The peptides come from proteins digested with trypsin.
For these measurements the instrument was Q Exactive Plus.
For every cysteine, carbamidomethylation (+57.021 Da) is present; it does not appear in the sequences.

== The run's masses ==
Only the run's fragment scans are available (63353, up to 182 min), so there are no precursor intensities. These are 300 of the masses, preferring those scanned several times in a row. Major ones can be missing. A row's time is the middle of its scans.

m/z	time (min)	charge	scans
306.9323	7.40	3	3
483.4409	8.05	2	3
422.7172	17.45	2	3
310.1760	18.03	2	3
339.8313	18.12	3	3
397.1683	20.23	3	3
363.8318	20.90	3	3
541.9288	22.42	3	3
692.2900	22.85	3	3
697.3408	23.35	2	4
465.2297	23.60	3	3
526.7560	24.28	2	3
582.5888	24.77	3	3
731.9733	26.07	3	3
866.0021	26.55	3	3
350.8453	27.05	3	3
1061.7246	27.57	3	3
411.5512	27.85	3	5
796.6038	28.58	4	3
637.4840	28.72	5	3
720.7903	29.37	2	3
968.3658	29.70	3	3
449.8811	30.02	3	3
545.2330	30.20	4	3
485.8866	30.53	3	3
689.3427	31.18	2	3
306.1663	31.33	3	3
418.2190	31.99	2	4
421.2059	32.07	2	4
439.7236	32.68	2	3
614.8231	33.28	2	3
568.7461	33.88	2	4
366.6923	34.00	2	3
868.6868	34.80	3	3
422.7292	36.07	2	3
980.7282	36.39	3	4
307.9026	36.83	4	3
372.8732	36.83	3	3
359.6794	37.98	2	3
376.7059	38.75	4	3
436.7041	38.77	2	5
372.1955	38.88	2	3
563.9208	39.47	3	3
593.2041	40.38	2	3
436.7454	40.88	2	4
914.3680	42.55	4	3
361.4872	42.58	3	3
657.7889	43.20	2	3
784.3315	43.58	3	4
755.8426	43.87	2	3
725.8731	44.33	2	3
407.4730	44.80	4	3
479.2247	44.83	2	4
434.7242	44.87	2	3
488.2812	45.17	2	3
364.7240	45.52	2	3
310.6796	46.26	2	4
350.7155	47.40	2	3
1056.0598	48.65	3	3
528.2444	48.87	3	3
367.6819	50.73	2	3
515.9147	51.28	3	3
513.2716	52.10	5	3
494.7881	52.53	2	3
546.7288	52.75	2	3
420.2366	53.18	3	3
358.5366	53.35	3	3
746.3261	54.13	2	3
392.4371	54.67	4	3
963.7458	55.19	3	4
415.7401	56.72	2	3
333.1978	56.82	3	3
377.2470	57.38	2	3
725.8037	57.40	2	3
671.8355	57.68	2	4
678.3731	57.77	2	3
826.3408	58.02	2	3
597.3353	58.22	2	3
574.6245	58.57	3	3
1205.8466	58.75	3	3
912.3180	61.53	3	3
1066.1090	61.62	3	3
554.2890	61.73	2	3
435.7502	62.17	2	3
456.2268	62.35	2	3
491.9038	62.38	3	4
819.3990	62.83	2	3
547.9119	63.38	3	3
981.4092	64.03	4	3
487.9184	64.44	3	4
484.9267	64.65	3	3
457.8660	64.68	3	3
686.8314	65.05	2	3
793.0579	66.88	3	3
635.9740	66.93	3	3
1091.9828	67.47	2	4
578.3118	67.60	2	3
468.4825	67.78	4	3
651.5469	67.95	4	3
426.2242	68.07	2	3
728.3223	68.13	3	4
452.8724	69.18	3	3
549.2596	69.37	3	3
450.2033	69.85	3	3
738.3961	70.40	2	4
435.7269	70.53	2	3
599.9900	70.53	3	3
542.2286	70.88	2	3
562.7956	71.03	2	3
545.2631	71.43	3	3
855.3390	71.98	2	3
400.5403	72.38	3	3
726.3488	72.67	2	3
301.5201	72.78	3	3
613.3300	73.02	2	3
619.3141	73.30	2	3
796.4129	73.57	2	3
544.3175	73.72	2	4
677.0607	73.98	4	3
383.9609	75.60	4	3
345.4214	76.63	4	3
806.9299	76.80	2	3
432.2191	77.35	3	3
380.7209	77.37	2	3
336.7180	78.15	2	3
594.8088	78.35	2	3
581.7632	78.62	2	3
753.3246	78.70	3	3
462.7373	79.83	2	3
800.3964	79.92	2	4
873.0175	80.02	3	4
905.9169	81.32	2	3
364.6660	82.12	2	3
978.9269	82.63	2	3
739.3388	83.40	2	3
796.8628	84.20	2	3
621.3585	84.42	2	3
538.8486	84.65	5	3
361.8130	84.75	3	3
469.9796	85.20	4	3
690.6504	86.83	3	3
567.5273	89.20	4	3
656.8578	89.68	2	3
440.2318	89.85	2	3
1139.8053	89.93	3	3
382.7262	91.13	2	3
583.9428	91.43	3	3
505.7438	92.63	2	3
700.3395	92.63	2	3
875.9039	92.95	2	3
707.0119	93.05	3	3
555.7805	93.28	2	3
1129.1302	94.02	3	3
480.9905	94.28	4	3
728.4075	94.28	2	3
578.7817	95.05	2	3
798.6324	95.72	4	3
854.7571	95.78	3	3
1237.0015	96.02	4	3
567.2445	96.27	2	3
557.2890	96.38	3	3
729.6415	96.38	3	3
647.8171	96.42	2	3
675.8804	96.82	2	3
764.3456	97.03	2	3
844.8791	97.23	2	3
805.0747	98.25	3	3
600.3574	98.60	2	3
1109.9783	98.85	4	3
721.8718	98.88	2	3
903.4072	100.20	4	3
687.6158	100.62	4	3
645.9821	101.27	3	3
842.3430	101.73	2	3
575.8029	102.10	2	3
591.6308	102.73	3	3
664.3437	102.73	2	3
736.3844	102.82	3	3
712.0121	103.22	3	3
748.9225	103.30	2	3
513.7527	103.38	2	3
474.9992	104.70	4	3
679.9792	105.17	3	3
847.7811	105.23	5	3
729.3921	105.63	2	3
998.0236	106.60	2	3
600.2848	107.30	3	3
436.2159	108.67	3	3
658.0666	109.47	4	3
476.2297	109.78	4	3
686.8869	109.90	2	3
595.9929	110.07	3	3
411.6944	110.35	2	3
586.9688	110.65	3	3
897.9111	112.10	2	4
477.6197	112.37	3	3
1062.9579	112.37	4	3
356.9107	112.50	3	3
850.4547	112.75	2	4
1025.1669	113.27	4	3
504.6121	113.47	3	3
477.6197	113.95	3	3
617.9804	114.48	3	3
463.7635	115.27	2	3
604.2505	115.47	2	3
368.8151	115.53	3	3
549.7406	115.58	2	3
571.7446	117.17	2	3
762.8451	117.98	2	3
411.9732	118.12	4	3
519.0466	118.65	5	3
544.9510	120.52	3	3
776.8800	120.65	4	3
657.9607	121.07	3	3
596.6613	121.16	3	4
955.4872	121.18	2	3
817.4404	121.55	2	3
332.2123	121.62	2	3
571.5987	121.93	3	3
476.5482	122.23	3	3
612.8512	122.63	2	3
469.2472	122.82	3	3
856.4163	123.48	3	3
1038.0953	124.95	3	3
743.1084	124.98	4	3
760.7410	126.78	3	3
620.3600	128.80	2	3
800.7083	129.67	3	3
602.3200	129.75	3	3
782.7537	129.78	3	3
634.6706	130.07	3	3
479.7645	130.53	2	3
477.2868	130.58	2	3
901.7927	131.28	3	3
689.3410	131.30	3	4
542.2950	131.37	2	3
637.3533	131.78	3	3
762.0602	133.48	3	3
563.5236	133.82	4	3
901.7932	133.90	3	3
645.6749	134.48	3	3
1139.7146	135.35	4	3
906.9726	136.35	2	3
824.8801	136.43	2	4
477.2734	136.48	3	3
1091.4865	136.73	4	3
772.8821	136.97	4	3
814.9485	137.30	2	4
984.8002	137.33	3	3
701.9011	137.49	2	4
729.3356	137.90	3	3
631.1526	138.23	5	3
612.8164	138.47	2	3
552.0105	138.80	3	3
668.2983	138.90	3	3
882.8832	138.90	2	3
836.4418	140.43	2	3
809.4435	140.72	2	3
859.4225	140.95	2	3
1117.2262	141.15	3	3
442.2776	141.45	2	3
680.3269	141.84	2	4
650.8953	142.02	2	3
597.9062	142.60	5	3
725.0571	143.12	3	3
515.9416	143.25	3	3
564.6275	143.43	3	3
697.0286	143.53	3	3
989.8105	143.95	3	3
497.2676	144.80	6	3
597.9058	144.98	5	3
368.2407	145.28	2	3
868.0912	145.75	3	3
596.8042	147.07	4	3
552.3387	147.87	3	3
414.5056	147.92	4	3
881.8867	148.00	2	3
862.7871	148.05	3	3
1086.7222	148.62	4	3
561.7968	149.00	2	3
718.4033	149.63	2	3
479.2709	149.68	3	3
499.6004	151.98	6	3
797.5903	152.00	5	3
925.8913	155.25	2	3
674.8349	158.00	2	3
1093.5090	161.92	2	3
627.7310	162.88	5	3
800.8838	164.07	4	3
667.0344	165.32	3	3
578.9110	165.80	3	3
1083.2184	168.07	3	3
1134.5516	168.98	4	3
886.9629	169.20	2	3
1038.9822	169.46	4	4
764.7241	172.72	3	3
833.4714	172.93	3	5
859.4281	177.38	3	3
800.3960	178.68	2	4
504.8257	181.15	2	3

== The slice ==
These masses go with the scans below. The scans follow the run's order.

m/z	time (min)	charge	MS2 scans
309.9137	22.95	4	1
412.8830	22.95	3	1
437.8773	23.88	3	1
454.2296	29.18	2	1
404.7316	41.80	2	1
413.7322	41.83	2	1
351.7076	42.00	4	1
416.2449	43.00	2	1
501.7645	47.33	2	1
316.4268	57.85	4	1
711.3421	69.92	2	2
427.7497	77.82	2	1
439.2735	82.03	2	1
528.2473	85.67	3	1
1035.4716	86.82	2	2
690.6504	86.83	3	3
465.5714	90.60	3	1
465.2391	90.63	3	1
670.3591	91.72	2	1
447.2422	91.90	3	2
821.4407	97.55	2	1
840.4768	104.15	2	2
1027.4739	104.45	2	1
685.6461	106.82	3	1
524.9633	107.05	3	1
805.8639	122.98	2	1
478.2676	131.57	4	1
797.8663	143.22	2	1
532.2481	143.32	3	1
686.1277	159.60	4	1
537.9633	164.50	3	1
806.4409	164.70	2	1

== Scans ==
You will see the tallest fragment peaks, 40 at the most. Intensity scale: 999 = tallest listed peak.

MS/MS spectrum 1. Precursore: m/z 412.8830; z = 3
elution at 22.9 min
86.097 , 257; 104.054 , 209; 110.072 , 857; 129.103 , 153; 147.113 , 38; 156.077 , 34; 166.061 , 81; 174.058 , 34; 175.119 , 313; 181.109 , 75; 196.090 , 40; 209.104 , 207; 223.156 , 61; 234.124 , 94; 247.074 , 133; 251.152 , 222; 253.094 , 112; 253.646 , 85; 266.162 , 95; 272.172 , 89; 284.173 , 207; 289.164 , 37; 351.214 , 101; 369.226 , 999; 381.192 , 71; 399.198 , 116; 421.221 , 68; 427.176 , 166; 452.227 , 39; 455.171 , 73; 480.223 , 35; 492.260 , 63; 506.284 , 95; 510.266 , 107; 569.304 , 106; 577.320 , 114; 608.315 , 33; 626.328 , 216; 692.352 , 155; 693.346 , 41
Ion assignments:
147.11  y1+
284.17  y2+
399.20  y3+
569.30  y5+
626.33  y6+
251.15  b2+
510.27  b5+
129.10  y1-H2O+
266.16  y2-H2O+
381.19  y3-H2O+
608.32  y6-H2O+
421.22  b4-H2O+
492.26  b5-H2O+
223.16  a2+
253.09  internal-DH
86.10  imm. L/I
110.07  imm. H
Peptide matches:
1) LHSTATGGIDHK (prob. 99%)
Probable co-eluting peptide: MDAHPPR (2+), giving y1+ 175.12, b2+ 247.07, y2+ 272.17, y3+ 369.23, b4+ 455.17, y4+ 506.28, y5+ 577.32, y6+ 692.35

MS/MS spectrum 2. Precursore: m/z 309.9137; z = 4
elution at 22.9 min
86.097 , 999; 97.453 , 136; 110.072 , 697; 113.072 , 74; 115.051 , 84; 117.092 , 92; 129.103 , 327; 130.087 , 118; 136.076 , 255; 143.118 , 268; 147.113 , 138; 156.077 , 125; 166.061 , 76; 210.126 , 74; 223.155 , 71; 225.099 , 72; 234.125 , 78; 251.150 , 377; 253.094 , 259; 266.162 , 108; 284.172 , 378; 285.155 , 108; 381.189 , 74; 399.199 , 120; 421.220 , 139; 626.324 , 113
Same neutral mass as scan 1, at another charge and at about the same time. The peaks in common include that scan's b2+, y1+, y2+, y3+ and y6+.
Ion assignments:
147.11  y1+
284.17  y2+
399.20  y3+
285.16  y5++
626.32  y6+
251.15  b2+
129.10  y1-H2O+
130.09  y1-NH3+
266.16  y2-H2O+
381.19  y3-H2O+
421.22  b4-H2O+
223.16  a2+
115.05  internal-GG
225.10  internal-HS
253.09  internal-DH
86.10  imm. L/I
110.07  imm. H
Peptide matches:
1) LHSTATGGIDHK (prob. 99%)

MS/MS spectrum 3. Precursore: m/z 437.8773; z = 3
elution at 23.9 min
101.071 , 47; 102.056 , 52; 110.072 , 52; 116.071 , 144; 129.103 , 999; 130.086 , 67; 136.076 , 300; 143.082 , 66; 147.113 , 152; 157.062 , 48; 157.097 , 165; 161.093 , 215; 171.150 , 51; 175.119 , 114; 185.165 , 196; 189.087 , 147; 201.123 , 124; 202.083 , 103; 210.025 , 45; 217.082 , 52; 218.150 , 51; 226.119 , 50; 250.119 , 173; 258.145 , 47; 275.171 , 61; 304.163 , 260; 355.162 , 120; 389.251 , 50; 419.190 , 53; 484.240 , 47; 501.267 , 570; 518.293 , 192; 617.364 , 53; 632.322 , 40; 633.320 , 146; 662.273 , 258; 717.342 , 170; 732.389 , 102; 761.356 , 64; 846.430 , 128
Ion assignments:
147.11  y1+
389.25  y3+
518.29  y4+
617.36  y5+
732.39  y6+
846.43  y7+
189.09  b2+
129.10  y1-H2O+
130.09  y1-NH3+
501.27  y4-NH3+
161.09  a2+
102.06  imm. E
136.08  imm. Y
Peptide matches:
1) TSNYNDVENKK (prob. 99%)

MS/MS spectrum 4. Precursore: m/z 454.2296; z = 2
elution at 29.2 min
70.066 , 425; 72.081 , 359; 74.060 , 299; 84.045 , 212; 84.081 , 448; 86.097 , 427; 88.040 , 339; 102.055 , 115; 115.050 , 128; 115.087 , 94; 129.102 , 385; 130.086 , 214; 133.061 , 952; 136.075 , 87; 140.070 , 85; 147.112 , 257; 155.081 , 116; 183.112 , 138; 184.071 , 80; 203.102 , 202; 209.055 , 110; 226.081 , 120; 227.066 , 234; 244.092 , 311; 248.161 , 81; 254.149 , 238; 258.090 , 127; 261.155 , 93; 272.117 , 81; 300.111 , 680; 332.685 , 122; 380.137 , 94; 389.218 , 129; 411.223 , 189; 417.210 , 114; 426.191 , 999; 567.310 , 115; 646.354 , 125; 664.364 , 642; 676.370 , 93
Ion assignments:
147.11  y1+
248.16  y2+
411.22  y3+
567.31  y5+
664.36  y6+
332.69  y6++
244.09  b2+
129.10  y1-H2O+
130.09  y1-NH3+
646.35  y6-H2O+
226.08  b2-H2O+
227.07  b2-NH3+
88.04  a1+
254.15  internal-PGV
417.21  internal-PGVY
70.07  imm. P
72.08  imm. V
74.06  imm. T
84.05  imm. Q-NH3
84.08  imm. K-NH3
136.08  imm. Y
Peptide matches:
1) DQPGVYTK (prob. 99%)

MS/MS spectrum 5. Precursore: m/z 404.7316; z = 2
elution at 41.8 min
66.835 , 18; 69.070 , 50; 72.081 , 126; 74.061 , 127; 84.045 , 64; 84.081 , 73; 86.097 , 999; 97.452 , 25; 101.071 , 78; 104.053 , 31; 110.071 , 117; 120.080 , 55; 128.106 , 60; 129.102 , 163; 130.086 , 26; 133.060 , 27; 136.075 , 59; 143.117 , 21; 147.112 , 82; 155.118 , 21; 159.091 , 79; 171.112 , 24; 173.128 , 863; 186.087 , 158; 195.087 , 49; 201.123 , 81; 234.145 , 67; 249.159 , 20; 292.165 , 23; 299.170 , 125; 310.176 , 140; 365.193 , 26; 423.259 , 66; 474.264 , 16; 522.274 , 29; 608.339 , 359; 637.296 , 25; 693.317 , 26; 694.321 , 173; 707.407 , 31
Ion assignments:
147.11  y1+
310.18  y2+
423.26  y3+
608.34  y5+
707.41  y6+
201.12  b2+
129.10  y1-H2O+
130.09  y1-NH3+
292.17  y2-H2O+
74.06  a1+
173.13  a2+
186.09  internal-GQ
299.17  internal-GQL
72.08  imm. V
84.05  imm. Q-NH3
84.08  imm. K-NH3
86.10  imm. L/I
101.07  imm. Q
136.08  imm. Y
Peptide matches:
1) TVGQLYK (prob. 80%)

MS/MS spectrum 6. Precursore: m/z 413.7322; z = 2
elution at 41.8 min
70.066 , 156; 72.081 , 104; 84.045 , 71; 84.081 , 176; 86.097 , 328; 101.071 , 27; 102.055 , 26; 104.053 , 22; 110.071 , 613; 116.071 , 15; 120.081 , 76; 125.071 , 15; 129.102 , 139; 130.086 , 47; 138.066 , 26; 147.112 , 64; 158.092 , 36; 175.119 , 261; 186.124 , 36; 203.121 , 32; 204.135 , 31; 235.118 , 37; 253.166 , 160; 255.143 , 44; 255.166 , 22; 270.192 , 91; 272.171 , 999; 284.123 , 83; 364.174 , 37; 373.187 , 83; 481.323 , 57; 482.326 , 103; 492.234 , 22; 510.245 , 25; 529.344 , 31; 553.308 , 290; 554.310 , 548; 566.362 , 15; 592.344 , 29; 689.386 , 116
Ion assignments:
147.11  y1+
204.14  y2+
592.34  y5+
235.12  b2+
510.25  b4+
129.10  y1-H2O+
130.09  y1-NH3+
186.12  y2-H2O+
364.17  b3-H2O+
492.23  b4-H2O+
373.19  internal-PFQ
70.07  imm. P
84.05  imm. Q-NH3
84.08  imm. K-NH3
86.10  imm. L/I
101.07  imm. Q
110.07  imm. H
120.08  imm. F
Peptide matches:
1) HPFQIGK (prob. 99%)

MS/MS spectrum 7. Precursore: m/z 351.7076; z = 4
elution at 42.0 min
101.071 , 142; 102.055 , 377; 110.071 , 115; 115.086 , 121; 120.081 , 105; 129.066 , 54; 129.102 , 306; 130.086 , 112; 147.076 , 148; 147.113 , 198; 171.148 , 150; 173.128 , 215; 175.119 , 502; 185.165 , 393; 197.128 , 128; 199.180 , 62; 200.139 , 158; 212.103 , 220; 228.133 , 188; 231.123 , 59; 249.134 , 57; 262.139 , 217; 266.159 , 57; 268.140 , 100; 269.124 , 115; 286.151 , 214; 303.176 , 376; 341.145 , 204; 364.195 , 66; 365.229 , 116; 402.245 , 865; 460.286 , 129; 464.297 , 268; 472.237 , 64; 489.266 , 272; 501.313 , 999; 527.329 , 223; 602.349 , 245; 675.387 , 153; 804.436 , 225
Ion assignments:
175.12  y1+
303.18  y2+
402.25  y3+
501.31  y4+
266.16  b2+
365.23  b3+
464.30  b4+
675.39  b6+
804.44  b7+
286.15  y2-NH3+
249.13  b2-NH3+
197.13  internal-VP
200.14  internal-VQ-CO
212.10  internal-PN
228.13  internal-VQ
341.15  internal-PNE
101.07  imm. Q
102.06  imm. E
110.07  imm. H
Peptide matches:
1) KHVVPNEVVVQR (prob. 99%)

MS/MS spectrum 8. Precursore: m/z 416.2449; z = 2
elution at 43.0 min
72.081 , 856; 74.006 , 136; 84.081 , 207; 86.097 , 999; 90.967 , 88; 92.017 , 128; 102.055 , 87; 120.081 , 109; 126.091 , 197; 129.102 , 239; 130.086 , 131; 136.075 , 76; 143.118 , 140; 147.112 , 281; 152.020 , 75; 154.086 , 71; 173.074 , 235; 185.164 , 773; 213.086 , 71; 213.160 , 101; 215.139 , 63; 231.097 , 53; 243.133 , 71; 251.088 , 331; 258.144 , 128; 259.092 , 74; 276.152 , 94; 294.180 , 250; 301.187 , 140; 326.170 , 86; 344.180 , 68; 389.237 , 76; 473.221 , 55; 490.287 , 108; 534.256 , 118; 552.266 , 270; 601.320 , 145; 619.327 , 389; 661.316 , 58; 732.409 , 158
Ion assignments:
147.11  y1+
276.15  y2+
389.24  y3+
490.29  y4+
619.33  y5+
732.41  y6+
213.16  b2+
129.10  y1-H2O+
130.09  y1-NH3+
258.14  y2-H2O+
601.32  y5-H2O+
185.16  a2+
213.09  internal-ET-H2O
215.14  internal-TL
231.10  internal-ET
243.13  internal-IE
326.17  internal-IET-H2O
344.18  internal-IET
473.22  internal-ETLE
72.08  imm. V
84.08  imm. K-NH3
86.10  imm. L/I
102.06  imm. E
Peptide matches:
1) VIETLEK (prob. 95%)

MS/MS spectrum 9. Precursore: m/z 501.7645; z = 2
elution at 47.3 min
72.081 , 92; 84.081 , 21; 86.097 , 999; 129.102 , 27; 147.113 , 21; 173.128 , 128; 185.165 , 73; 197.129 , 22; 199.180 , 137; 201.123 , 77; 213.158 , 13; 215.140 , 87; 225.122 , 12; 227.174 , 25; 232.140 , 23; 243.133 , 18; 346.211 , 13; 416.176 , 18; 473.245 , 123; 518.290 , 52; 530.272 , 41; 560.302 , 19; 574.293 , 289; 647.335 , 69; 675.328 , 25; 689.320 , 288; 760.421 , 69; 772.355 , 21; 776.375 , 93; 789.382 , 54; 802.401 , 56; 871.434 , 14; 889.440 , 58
Ion assignments:
473.25  y4+
574.29  y5+
689.32  y6+
802.40  y7+
889.44  y8+
201.12  b2+
173.13  a2+
86.10  imm. L/I
Peptide matches:
1) LSIN(deam)TPNSR (prob. 99%)

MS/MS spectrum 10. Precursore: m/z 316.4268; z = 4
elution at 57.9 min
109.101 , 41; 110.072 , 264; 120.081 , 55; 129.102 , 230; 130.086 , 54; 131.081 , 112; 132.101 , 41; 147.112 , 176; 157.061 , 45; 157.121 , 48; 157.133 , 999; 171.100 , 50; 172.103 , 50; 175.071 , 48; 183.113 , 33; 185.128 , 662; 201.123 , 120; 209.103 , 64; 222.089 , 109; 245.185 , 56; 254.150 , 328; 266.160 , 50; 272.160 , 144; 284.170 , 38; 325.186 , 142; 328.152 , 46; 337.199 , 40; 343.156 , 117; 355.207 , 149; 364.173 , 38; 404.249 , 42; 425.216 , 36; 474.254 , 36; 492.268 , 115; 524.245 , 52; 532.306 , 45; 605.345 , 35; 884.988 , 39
Ion assignments:
147.11  y1+
284.17  y2+
355.21  y3+
492.27  y4+
605.35  y5+
185.13  b2+
272.16  b3+
129.10  y1-H2O+
130.09  y1-NH3+
266.16  y2-H2O+
337.20  y3-H2O+
474.25  y4-H2O+
254.15  b3-H2O+
325.19  b4-H2O+
157.13  a2+
183.11  internal-LS-H2O
201.12  internal-LS
209.10  internal-HA
110.07  imm. H
Peptide matches:
1) ALSALSDLHAHK (prob. 99%)

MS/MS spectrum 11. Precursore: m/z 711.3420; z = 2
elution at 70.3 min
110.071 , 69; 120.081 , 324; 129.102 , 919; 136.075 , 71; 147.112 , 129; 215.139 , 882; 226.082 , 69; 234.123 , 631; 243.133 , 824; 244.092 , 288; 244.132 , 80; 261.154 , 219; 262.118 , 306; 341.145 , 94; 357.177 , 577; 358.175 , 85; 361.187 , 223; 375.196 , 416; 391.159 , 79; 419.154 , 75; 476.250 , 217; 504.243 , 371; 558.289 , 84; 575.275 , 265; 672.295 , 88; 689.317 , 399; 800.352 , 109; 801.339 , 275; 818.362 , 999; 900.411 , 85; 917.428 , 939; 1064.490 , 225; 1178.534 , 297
Ion assignments:
147.11  y1+
261.15  y2+
375.20  y3+
575.28  y5+
689.32  y6+
818.36  y7+
1064.49  y9+
1178.53  y10+
243.13  b2+
357.18  b3+
504.24  b4+
917.43  b8+
129.10  y1-H2O+
244.13  y2-NH3+
358.18  y3-NH3+
672.30  y6-NH3+
800.35  y7-H2O+
801.34  y7-NH3+
900.41  b8-NH3+
215.14  a2+
476.25  a4+
226.08  internal-EN-H2O
234.12  internal-NF-CO
244.09  internal-EN
262.12  internal-NF
361.19  internal-NFV
391.16  internal-ENF
120.08  imm. F
Peptide matches:
1) LENFVENAENNK as its M+1 isotope (prob. 99%)

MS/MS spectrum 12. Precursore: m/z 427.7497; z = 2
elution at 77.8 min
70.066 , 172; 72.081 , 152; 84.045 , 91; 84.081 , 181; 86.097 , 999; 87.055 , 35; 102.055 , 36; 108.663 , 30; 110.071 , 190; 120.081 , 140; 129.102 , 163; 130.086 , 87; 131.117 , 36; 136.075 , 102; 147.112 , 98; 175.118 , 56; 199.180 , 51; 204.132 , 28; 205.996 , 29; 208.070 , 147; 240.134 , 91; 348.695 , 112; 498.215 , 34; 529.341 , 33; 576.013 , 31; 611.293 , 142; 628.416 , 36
Ion assignments: no ion series assigned
Peptide matches: not identified

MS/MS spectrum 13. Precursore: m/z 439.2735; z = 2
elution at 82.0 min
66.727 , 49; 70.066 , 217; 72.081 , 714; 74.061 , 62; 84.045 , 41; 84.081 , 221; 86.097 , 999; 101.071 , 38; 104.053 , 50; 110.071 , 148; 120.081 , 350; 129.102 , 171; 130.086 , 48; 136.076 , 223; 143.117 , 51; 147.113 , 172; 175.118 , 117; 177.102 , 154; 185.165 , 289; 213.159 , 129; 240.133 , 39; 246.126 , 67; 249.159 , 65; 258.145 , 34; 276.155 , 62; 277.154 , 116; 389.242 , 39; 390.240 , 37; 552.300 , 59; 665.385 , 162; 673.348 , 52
Ion assignments:
147.11  y1+
276.16  y2+
389.24  y3+
552.30  y4+
665.39  y5+
213.16  b2+
129.10  y1-H2O+
130.09  y1-NH3+
258.15  y2-H2O+
185.17  a2+
249.16  internal-LY-CO
277.15  internal-LY
390.24  internal-LYL
72.08  imm. V
84.05  imm. E-H2O
84.08  imm. K-NH3
86.10  imm. L/I
136.08  imm. Y
Peptide matches:
1) LVLYLEK (prob. 99%)

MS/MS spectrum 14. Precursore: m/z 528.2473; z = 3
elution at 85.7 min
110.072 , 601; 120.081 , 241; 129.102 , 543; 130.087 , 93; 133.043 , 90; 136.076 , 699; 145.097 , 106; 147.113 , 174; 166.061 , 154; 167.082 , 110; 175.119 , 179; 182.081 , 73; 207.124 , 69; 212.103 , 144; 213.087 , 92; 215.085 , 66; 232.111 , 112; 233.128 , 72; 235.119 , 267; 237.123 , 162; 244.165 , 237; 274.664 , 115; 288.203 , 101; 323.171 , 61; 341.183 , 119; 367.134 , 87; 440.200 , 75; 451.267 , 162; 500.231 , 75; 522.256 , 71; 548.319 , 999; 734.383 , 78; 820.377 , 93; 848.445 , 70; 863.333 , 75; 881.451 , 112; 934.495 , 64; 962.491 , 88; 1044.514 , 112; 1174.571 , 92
Ion assignments:
175.12  y1+
288.20  y2+
451.27  y3+
548.32  y4+
274.66  y4++
734.38  y6+
881.45  y7+
1044.51  y8+
323.17  y5-H2O++
145.10  a2+
213.09  internal-DP
367.13  internal-NDH
110.07  imm. H
120.08  imm. F
136.08  imm. Y
Peptide matches:
1) ATNDHYFADPYLR (prob. 99%)

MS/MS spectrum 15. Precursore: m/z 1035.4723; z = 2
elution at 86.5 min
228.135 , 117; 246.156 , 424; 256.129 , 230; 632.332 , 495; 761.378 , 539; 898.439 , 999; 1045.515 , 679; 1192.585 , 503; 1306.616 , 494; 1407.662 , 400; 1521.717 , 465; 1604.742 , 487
Ion assignments:
246.16  y2+
632.33  y6+
761.38  y7+
898.44  y8+
1045.52  y9+
1192.59  y10+
1306.62  y11+
1407.66  y12+
1521.72  y13+
1604.74  y14-CH4SO+
256.13  b3-H2O+
228.14  internal-VQ
Peptide matches:
1) SSVQM(ox)NTNFFHESGLEAR (prob. 99%)

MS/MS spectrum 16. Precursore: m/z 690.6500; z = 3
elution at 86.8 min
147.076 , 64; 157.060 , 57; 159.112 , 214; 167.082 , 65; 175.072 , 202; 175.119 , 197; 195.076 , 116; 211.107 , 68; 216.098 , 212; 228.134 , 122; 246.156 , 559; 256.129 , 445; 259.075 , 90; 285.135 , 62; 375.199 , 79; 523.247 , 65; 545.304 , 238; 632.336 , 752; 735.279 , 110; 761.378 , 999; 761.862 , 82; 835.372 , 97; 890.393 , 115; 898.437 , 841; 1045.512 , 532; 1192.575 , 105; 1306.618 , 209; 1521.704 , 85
The same neutral mass as scan 15, in a different charge state and at about the same time. The peaks in common include scan 15's y2+, y6+, y7+, y8+, y9+, y10+, y11+ and y13+.
Ion assignments:
175.12  y1+
246.16  y2+
375.20  y3+
545.30  y5+
632.34  y6+
761.38  y7+
898.44  y8+
1045.51  y9+
1192.58  y10+
1306.62  y11+
1521.70  y13+
175.07  b2+
890.39  y15-NH3++
157.06  b2-H2O+
256.13  b3-H2O+
147.08  a2+
216.10  internal-NT
228.13  internal-VQ
285.14  internal-FH
Peptide matches:
1) SSVQM(ox)NTNFFHESGLEAR (prob. 99%)

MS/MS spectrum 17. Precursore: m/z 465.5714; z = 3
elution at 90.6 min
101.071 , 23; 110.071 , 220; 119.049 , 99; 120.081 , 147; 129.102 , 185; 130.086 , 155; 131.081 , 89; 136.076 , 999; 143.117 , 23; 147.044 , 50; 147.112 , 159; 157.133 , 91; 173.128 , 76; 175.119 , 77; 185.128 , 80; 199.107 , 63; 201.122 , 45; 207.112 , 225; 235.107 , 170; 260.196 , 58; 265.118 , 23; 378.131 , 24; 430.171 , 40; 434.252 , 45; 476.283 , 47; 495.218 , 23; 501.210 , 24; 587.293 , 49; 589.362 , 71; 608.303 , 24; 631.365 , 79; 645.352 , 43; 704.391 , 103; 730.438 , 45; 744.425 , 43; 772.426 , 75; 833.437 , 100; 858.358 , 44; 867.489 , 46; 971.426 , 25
Ion assignments:
147.11  y1+
260.20  y2+
631.37  y5+
730.44  y6+
867.49  y7+
434.25  y7++
235.11  b2+
129.10  y1-H2O+
130.09  y1-NH3+
207.11  a2+
430.17  internal-YEH
495.22  internal-EHVE
501.21  internal-AYEH
110.07  imm. H
136.08  imm. Y
Peptide matches:
1) YAYEHVEEILK as its M+1 isotope (prob. 99%)

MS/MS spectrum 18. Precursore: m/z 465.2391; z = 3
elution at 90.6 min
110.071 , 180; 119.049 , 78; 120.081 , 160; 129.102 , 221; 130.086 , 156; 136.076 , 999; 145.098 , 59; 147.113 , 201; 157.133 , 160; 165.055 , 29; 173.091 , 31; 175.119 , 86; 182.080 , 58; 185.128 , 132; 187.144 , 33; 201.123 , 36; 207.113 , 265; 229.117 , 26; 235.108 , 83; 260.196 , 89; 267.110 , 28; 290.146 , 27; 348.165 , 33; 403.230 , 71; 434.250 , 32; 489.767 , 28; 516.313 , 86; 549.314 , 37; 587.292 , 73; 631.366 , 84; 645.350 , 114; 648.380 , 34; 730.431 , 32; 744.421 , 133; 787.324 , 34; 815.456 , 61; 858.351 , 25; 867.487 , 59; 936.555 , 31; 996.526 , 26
Ion assignments:
147.11  y1+
260.20  y2+
187.14  y3++
631.37  y5+
730.43  y6+
867.49  y7+
434.25  y7++
996.53  y8+
235.11  b2+
129.10  y1-H2O+
130.09  y1-NH3+
489.77  y8-H2O++
207.11  a2+
201.12  internal-VE-CO
229.12  internal-VE
267.11  internal-EH
110.07  imm. H
136.08  imm. Y
Peptide matches:
1) YAYEHVEEILK (prob. 99%)

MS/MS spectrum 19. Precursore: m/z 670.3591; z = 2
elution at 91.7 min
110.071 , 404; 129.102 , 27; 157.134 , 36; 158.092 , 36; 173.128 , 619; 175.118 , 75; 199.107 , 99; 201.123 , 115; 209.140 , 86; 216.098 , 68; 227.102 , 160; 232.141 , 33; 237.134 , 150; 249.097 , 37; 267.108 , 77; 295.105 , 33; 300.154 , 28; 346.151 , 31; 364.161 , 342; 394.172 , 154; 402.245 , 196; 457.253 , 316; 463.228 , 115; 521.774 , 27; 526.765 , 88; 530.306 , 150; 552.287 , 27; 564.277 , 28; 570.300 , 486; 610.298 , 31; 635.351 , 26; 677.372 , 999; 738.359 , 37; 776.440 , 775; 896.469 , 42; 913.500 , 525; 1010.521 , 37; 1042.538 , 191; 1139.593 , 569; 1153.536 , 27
Ion assignments:
175.12  y1+
232.14  y2+
402.25  y4+
530.31  y5+
677.37  y6+
776.44  y7+
913.50  y8+
457.25  y8++
1042.54  y9+
521.77  y9++
1139.59  y10+
570.30  y10++
201.12  b2+
564.28  b5+
158.09  y1-NH3+
896.47  y8-NH3+
173.13  a2+
199.11  internal-PE-CO
209.14  internal-HV-CO
227.10  internal-PE
237.13  internal-HV
249.10  internal-EH-H2O
267.11  internal-EH
346.15  internal-PEH-H2O
364.16  internal-PEH
463.23  internal-PEHV
610.30  internal-PEHVF
738.36  internal-PEHVFQ
110.07  imm. H
Peptide matches:
1) SLPEHVFQGLGR (prob. 99%)

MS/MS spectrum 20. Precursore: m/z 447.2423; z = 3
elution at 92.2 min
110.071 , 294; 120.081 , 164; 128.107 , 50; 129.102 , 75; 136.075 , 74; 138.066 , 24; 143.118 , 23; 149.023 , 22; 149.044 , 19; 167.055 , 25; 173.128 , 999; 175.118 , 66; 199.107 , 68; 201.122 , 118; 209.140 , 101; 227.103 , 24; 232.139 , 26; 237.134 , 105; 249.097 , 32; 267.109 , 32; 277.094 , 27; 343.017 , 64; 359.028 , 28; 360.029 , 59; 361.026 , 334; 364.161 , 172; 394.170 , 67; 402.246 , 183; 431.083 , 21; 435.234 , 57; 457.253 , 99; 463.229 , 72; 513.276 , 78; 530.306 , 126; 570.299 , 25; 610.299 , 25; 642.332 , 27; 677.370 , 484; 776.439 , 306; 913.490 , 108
Same neutral mass as scan 19, in a different charge state and at about the same time. Recurring here: scan 19's y2+, y4+, y5+, y6+, y7+, y8+, y8++ and y10++.
Ion assignments:
175.12  y1+
232.14  y2+
402.25  y4+
530.31  y5+
677.37  y6+
776.44  y7+
913.49  y8+
457.25  y8++
570.30  y10++
201.12  b2+
513.28  y5-NH3+
173.13  a2+
199.11  internal-PE-CO
209.14  internal-HV-CO
227.10  internal-PE
237.13  internal-HV
249.10  internal-EH-H2O
267.11  internal-EH
364.16  internal-PEH
463.23  internal-PEHV
610.30  internal-PEHVF
110.07  imm. H
120.08  imm. F
Peptide matches:
1) SLPEHVFQGLGR (prob. 99%)

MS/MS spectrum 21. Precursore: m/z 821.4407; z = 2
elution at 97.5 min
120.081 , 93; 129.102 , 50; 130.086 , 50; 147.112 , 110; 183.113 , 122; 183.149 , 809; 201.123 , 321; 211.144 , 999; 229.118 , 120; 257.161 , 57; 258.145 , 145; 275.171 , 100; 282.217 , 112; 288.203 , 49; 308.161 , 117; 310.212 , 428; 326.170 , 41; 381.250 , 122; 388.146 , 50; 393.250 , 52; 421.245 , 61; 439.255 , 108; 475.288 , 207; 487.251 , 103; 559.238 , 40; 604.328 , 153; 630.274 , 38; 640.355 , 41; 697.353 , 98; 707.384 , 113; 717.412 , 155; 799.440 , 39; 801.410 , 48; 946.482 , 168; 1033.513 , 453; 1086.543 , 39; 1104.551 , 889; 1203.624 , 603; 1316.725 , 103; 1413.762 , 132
Ion assignments:
147.11  y1+
275.17  y2+
475.29  y4+
604.33  y5+
717.41  y6+
946.48  y8+
1033.51  y9+
1104.55  y10+
1203.62  y11+
1413.76  y13+
707.38  y13++
229.12  b2+
326.17  b3+
439.26  b4+
129.10  y1-H2O+
130.09  y1-NH3+
257.16  y2-H2O+
258.15  y2-NH3+
1086.54  y10-H2O+
308.16  b3-H2O+
421.25  b4-H2O+
201.12  a2+
183.15  internal-PL-CO
211.14  internal-PL
310.21  internal-VPL
381.25  internal-PLVA
388.15  internal-ASND
Peptide matches:
1) EVPLVASNDIESIQK (prob. 99%)

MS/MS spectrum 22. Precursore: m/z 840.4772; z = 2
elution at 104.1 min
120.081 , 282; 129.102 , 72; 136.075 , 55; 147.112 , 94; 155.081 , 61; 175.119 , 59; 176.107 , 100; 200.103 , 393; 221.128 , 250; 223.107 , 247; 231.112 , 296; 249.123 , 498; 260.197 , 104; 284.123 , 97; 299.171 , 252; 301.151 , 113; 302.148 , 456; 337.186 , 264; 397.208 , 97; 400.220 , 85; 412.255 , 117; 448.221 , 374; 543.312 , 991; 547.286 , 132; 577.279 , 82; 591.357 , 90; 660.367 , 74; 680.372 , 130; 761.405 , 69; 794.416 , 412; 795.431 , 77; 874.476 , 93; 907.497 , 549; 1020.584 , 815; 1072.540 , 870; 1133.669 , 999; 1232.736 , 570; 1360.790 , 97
Ion assignments:
147.11  y1+
260.20  y2+
543.31  y5+
680.37  y6+
794.42  y7+
907.50  y8+
1020.58  y9+
1133.67  y10+
1232.74  y11+
1360.79  y12+
249.12  b2+
448.22  b4+
547.29  b5+
660.37  b6+
129.10  y1-H2O+
231.11  b2-H2O+
302.15  b3-H2O+
221.13  a2+
155.08  internal-PG
200.10  internal-AQ
284.12  internal-PGE
299.17  internal-AQV
301.15  internal-TAQ
397.21  internal-PGEI
400.22  internal-TAQV
412.26  internal-AQVI
120.08  imm. F
Peptide matches:
1) FTAQVIILNHPGEIK (prob. 99%)

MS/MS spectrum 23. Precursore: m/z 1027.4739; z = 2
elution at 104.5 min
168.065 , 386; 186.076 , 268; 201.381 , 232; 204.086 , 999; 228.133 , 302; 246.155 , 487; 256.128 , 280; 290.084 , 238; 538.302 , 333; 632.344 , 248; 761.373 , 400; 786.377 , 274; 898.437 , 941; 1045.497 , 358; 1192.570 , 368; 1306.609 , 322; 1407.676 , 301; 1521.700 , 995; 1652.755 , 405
Compared with scan 16, this peptide measures about 15.99 Da lighter. The peaks in common include scan 16's y2+, y6+, y7+, y8+, y9+, y10+, y11+ and y13+.
Ion assignments:
246.16  y2+
632.34  y6+
761.37  y7+
898.44  y8+
1045.50  y9+
1192.57  y10+
1306.61  y11+
1407.68  y12+
1521.70  y13+
1652.76  y14+
256.13  b3-H2O+
228.13  internal-VQ
Peptide matches:
1) SSVQMNTNFFHESGLEAR (prob. 99%)

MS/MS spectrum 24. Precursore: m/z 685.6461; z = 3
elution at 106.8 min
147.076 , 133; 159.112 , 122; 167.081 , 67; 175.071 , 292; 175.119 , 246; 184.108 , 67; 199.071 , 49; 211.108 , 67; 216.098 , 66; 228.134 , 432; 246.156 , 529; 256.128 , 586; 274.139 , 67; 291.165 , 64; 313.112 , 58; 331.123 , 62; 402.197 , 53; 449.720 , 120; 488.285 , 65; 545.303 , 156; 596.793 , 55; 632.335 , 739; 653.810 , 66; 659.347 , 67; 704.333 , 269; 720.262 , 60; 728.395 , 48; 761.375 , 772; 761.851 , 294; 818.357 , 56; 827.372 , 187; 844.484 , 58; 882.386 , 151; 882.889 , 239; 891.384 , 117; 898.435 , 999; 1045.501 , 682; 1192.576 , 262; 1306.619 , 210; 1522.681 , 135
Relative to scan 23, the neutral mass is about 0.98 Da heavier. Recurring here: scan 23's y2+, y6+, y7+, y8+, y9+, y10+ and y11+. Moved by the same mass: scan 23's y13+ to 1522.68.
Ion assignments:
175.12  y1+
246.16  y2+
488.29  y4+
545.30  y5+
632.34  y6+
761.38  y7+
898.44  y8+
449.72  y8++
1045.50  y9+
1192.58  y10+
596.79  y10++
1306.62  y11+
653.81  y11++
704.33  y12++
1522.68  y13+
761.85  y13++
827.37  y14++
891.38  y15++
175.07  b2+
274.14  b3+
402.20  b4+
818.36  y14-H2O++
882.39  y15-H2O++
882.89  y15-NH3++
256.13  b3-H2O+
147.08  a2+
216.10  internal-TN
228.13  internal-VQ
313.11  internal-N(deam)TN-H2O
331.12  internal-N(deam)TN
Peptide matches:
1) SSVQMN(deam)TNFFHESGLEAR (prob. 99%)

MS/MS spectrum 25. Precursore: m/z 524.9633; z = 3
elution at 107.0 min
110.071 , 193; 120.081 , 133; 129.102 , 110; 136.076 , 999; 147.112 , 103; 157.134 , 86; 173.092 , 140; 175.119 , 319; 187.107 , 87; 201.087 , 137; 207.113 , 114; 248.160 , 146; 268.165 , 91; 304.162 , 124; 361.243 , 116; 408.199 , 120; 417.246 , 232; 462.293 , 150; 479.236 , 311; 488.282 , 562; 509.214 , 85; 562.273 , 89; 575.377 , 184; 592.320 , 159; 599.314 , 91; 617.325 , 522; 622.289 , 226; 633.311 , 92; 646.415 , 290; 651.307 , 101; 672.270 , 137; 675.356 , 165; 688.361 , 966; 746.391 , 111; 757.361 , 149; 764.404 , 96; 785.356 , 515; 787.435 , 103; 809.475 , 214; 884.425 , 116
Ion assignments:
147.11  y1+
248.16  y2+
361.24  y3+
462.29  y4+
575.38  y5+
646.42  y6+
809.48  y7+
408.20  b5+
479.24  b6+
592.32  b7+
764.40  b9+
129.10  y1-H2O+
675.36  b8-H2O+
746.39  b9-H2O+
110.07  imm. H
136.08  imm. Y
Peptide matches:
1) GAHAAAITAYALTLTK (prob. 99%)

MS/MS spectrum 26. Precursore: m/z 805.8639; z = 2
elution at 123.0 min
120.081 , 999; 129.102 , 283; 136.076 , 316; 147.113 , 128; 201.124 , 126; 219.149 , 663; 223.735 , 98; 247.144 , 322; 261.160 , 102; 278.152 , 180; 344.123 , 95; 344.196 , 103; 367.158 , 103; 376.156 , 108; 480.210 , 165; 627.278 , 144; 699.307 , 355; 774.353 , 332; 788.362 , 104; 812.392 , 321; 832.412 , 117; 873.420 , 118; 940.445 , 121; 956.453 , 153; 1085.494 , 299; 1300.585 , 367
Ion assignments:
147.11  y1+
278.15  y2+
480.21  y4+
627.28  y5+
774.35  y6+
873.42  y7+
247.14  b2+
129.10  y1-H2O+
376.16  y3-NH3+
956.45  y8-CH4SO+
1085.49  y9-CH4SO+
1300.59  y11-CH4SO+
219.15  a2+
120.08  imm. F
Peptide matches:
1) VFSQEM(ox)VFFSDMK (prob. 99%)

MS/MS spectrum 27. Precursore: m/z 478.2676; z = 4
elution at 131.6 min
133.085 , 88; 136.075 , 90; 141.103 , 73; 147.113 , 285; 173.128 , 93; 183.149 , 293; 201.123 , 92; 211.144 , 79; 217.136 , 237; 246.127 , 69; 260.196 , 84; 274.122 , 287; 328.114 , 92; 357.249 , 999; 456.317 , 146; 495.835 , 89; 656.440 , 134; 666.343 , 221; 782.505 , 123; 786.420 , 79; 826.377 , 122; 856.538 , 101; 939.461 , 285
Ion assignments:
147.11  y1+
260.20  y2+
357.25  y3+
456.32  y4+
656.44  y6+
274.12  b2+
826.38  b7+
939.46  b8+
856.54  y8-H2O+
246.13  a2+
173.13  internal-TV-CO
183.15  internal-LP-CO
201.12  internal-TV
211.14  internal-LP
328.11  internal-PDD
666.34  internal-PKPDDL
Peptide matches:
1) ICPKPDDLPFATVVPLK (prob. 99%)

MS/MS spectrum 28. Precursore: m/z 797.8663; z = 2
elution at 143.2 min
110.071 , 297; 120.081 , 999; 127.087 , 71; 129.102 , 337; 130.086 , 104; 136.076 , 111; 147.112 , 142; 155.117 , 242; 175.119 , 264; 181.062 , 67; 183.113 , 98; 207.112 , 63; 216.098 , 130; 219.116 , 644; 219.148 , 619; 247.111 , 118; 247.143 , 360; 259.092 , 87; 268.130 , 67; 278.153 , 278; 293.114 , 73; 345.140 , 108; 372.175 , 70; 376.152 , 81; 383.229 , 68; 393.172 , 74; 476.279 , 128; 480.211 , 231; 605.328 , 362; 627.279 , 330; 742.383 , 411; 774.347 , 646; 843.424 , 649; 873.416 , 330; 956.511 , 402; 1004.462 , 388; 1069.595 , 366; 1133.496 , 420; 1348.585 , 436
Against scan 26, the neutral mass is about 16.00 Da lighter. Shared peaks include scan 26's b2+, y1+, y2+, y4+, y5+, y6+ and y7+.
Ion assignments:
147.11  y1+
278.15  y2+
480.21  y4+
627.28  y5+
774.35  y6+
873.42  y7+
1004.46  y8+
1133.50  y9+
1348.59  y11+
247.14  b2+
129.10  y1-H2O+
130.09  y1-NH3+
376.15  y3-NH3+
219.15  a2+
216.10  internal-SQ
345.14  internal-SQE
120.08  imm. F
Peptide matches:
1) VFSQEMVFFSDMK (prob. 99%)

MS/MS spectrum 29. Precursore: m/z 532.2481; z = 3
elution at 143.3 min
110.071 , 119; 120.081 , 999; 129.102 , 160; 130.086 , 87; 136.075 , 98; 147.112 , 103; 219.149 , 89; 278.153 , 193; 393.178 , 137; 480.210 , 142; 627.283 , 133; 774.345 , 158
The same neutral mass as scan 28, in a different charge state and at about the same time. Shared peaks include that scan's y1+, y2+, y4+, y5+ and y6+.
Ion assignments:
147.11  y1+
278.15  y2+
393.18  y3+
480.21  y4+
627.28  y5+
774.35  y6+
129.10  y1-H2O+
130.09  y1-NH3+
219.15  a2+
120.08  imm. F
Peptide matches:
1) VFSQEMVFFSDMK (prob. 99%)

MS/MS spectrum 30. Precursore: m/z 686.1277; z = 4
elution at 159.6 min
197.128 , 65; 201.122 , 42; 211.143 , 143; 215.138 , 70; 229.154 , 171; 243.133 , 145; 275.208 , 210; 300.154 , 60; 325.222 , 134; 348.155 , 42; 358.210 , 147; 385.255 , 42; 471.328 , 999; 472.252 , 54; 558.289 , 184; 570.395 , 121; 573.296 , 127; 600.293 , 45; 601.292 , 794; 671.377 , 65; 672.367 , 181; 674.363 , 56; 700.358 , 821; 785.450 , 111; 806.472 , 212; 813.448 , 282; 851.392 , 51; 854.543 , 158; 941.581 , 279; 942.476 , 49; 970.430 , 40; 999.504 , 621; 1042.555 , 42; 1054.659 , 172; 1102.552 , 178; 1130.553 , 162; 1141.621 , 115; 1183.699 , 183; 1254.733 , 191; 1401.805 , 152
Ion assignments:
275.21  y2+
471.33  y4+
570.40  y5+
854.54  y8+
941.58  y9+
1054.66  y10+
1183.70  y11+
1254.73  y12+
1401.81  y13+
806.47  y15++
472.25  b4+
601.29  b5+
700.36  b6+
813.45  b7+
942.48  b8+
999.50  b9+
1130.55  b10+
573.30  a5+
672.37  a6+
785.45  a7+
1102.55  a10+
197.13  internal-VP
201.12  internal-LS
211.14  internal-PL
215.14  internal-IE-CO
243.13  internal-IE
300.15  internal-LEG
325.22  internal-PVK
348.16  internal-FAE
358.21  internal-PLF
558.29  internal-PLFAE
671.38  internal-PLFAEL
Peptide matches:
1) SRDIEVLEGMPLFAELSGNLVPVKK (prob. 99%)

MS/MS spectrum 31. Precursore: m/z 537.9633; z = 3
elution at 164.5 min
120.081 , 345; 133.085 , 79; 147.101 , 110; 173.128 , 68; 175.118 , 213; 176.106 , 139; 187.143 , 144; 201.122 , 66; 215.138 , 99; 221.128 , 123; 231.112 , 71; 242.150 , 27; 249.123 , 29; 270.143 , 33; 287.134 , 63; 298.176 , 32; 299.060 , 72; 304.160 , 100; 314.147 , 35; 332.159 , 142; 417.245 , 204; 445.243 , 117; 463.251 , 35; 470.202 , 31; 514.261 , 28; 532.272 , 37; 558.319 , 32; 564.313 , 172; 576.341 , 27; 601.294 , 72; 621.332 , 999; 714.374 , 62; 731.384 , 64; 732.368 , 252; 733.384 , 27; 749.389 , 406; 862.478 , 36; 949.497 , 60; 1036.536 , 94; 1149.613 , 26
Ion assignments:
175.12  y1+
304.16  y2+
417.25  y3+
564.31  y4+
621.33  y5+
749.39  y6+
862.48  y7+
949.50  y8+
1036.54  y9+
1149.61  y10+
249.12  b2+
463.25  b4+
576.34  b5+
287.13  y2-NH3+
731.38  y6-H2O+
732.37  y6-NH3+
231.11  b2-H2O+
332.16  b3-H2O+
445.24  b4-H2O+
558.32  b5-H2O+
221.13  a2+
173.13  internal-LS-CO
187.14  internal-TI-CO
201.12  internal-LS
215.14  internal-TI
242.15  internal-LQ
120.08  imm. F
Peptide matches:
1) FTTILSSLQGFLER (prob. 99%)

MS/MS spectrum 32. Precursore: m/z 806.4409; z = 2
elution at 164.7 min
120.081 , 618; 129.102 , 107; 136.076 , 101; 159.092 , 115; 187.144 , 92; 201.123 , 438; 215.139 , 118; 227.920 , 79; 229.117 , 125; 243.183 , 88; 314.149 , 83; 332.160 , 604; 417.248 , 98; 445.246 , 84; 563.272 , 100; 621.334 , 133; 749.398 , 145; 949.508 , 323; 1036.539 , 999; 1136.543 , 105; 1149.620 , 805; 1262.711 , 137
Same neutral mass as scan 31, in a different charge state and at about the same time. The peaks in common include scan 31's y3+, y5+, y6+, y8+, y9+ and y10+.
Ion assignments:
417.25  y3+
621.33  y5+
749.40  y6+
949.51  y8+
1036.54  y9+
1149.62  y10+
1262.71  y11+
332.16  b3-H2O+
445.25  b4-H2O+
187.14  internal-TI-CO
201.12  internal-LS
215.14  internal-TI
120.08  imm. F
Peptide matches:
1) FTTILSSLQGFLER (prob. 99%)

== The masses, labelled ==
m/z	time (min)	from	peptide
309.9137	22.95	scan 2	LHSTATGGIDHK
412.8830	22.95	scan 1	LHSTATGGIDHK
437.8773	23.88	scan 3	TSNYNDVENKK
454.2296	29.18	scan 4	DQPGVYTK
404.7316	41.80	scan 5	TVGQLYK (uncertain)
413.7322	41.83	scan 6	HPFQIGK
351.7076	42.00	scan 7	KHVVPNEVVVQR
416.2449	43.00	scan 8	VIETLEK
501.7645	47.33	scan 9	LSIN(deam)TPNSR
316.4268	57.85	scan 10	ALSALSDLHAHK
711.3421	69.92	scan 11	LENFVENAENNK as its M+1 isotope
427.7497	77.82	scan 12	unassigned
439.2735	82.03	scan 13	LVLYLEK
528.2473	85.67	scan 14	ATNDHYFADPYLR
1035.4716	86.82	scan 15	SSVQM(ox)NTNFFHESGLEAR
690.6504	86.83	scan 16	SSVQM(ox)NTNFFHESGLEAR
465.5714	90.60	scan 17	YAYEHVEEILK as its M+1 isotope
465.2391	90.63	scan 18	YAYEHVEEILK
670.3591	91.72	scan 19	SLPEHVFQGLGR
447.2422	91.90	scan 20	SLPEHVFQGLGR
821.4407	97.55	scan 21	EVPLVASNDIESIQK
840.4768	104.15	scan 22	FTAQVIILNHPGEIK
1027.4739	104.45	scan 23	SSVQMNTNFFHESGLEAR
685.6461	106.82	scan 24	SSVQMN(deam)TNFFHESGLEAR
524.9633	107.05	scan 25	GAHAAAITAYALTLTK
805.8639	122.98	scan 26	VFSQEM(ox)VFFSDMK
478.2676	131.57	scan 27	ICPKPDDLPFATVVPLK
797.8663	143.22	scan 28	VFSQEMVFFSDMK
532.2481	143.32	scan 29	VFSQEMVFFSDMK
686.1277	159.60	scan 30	SRDIEVLEGMPLFAELSGNLVPVKK
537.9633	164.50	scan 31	FTTILSSLQGFLER
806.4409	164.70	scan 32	FTTILSSLQGFLER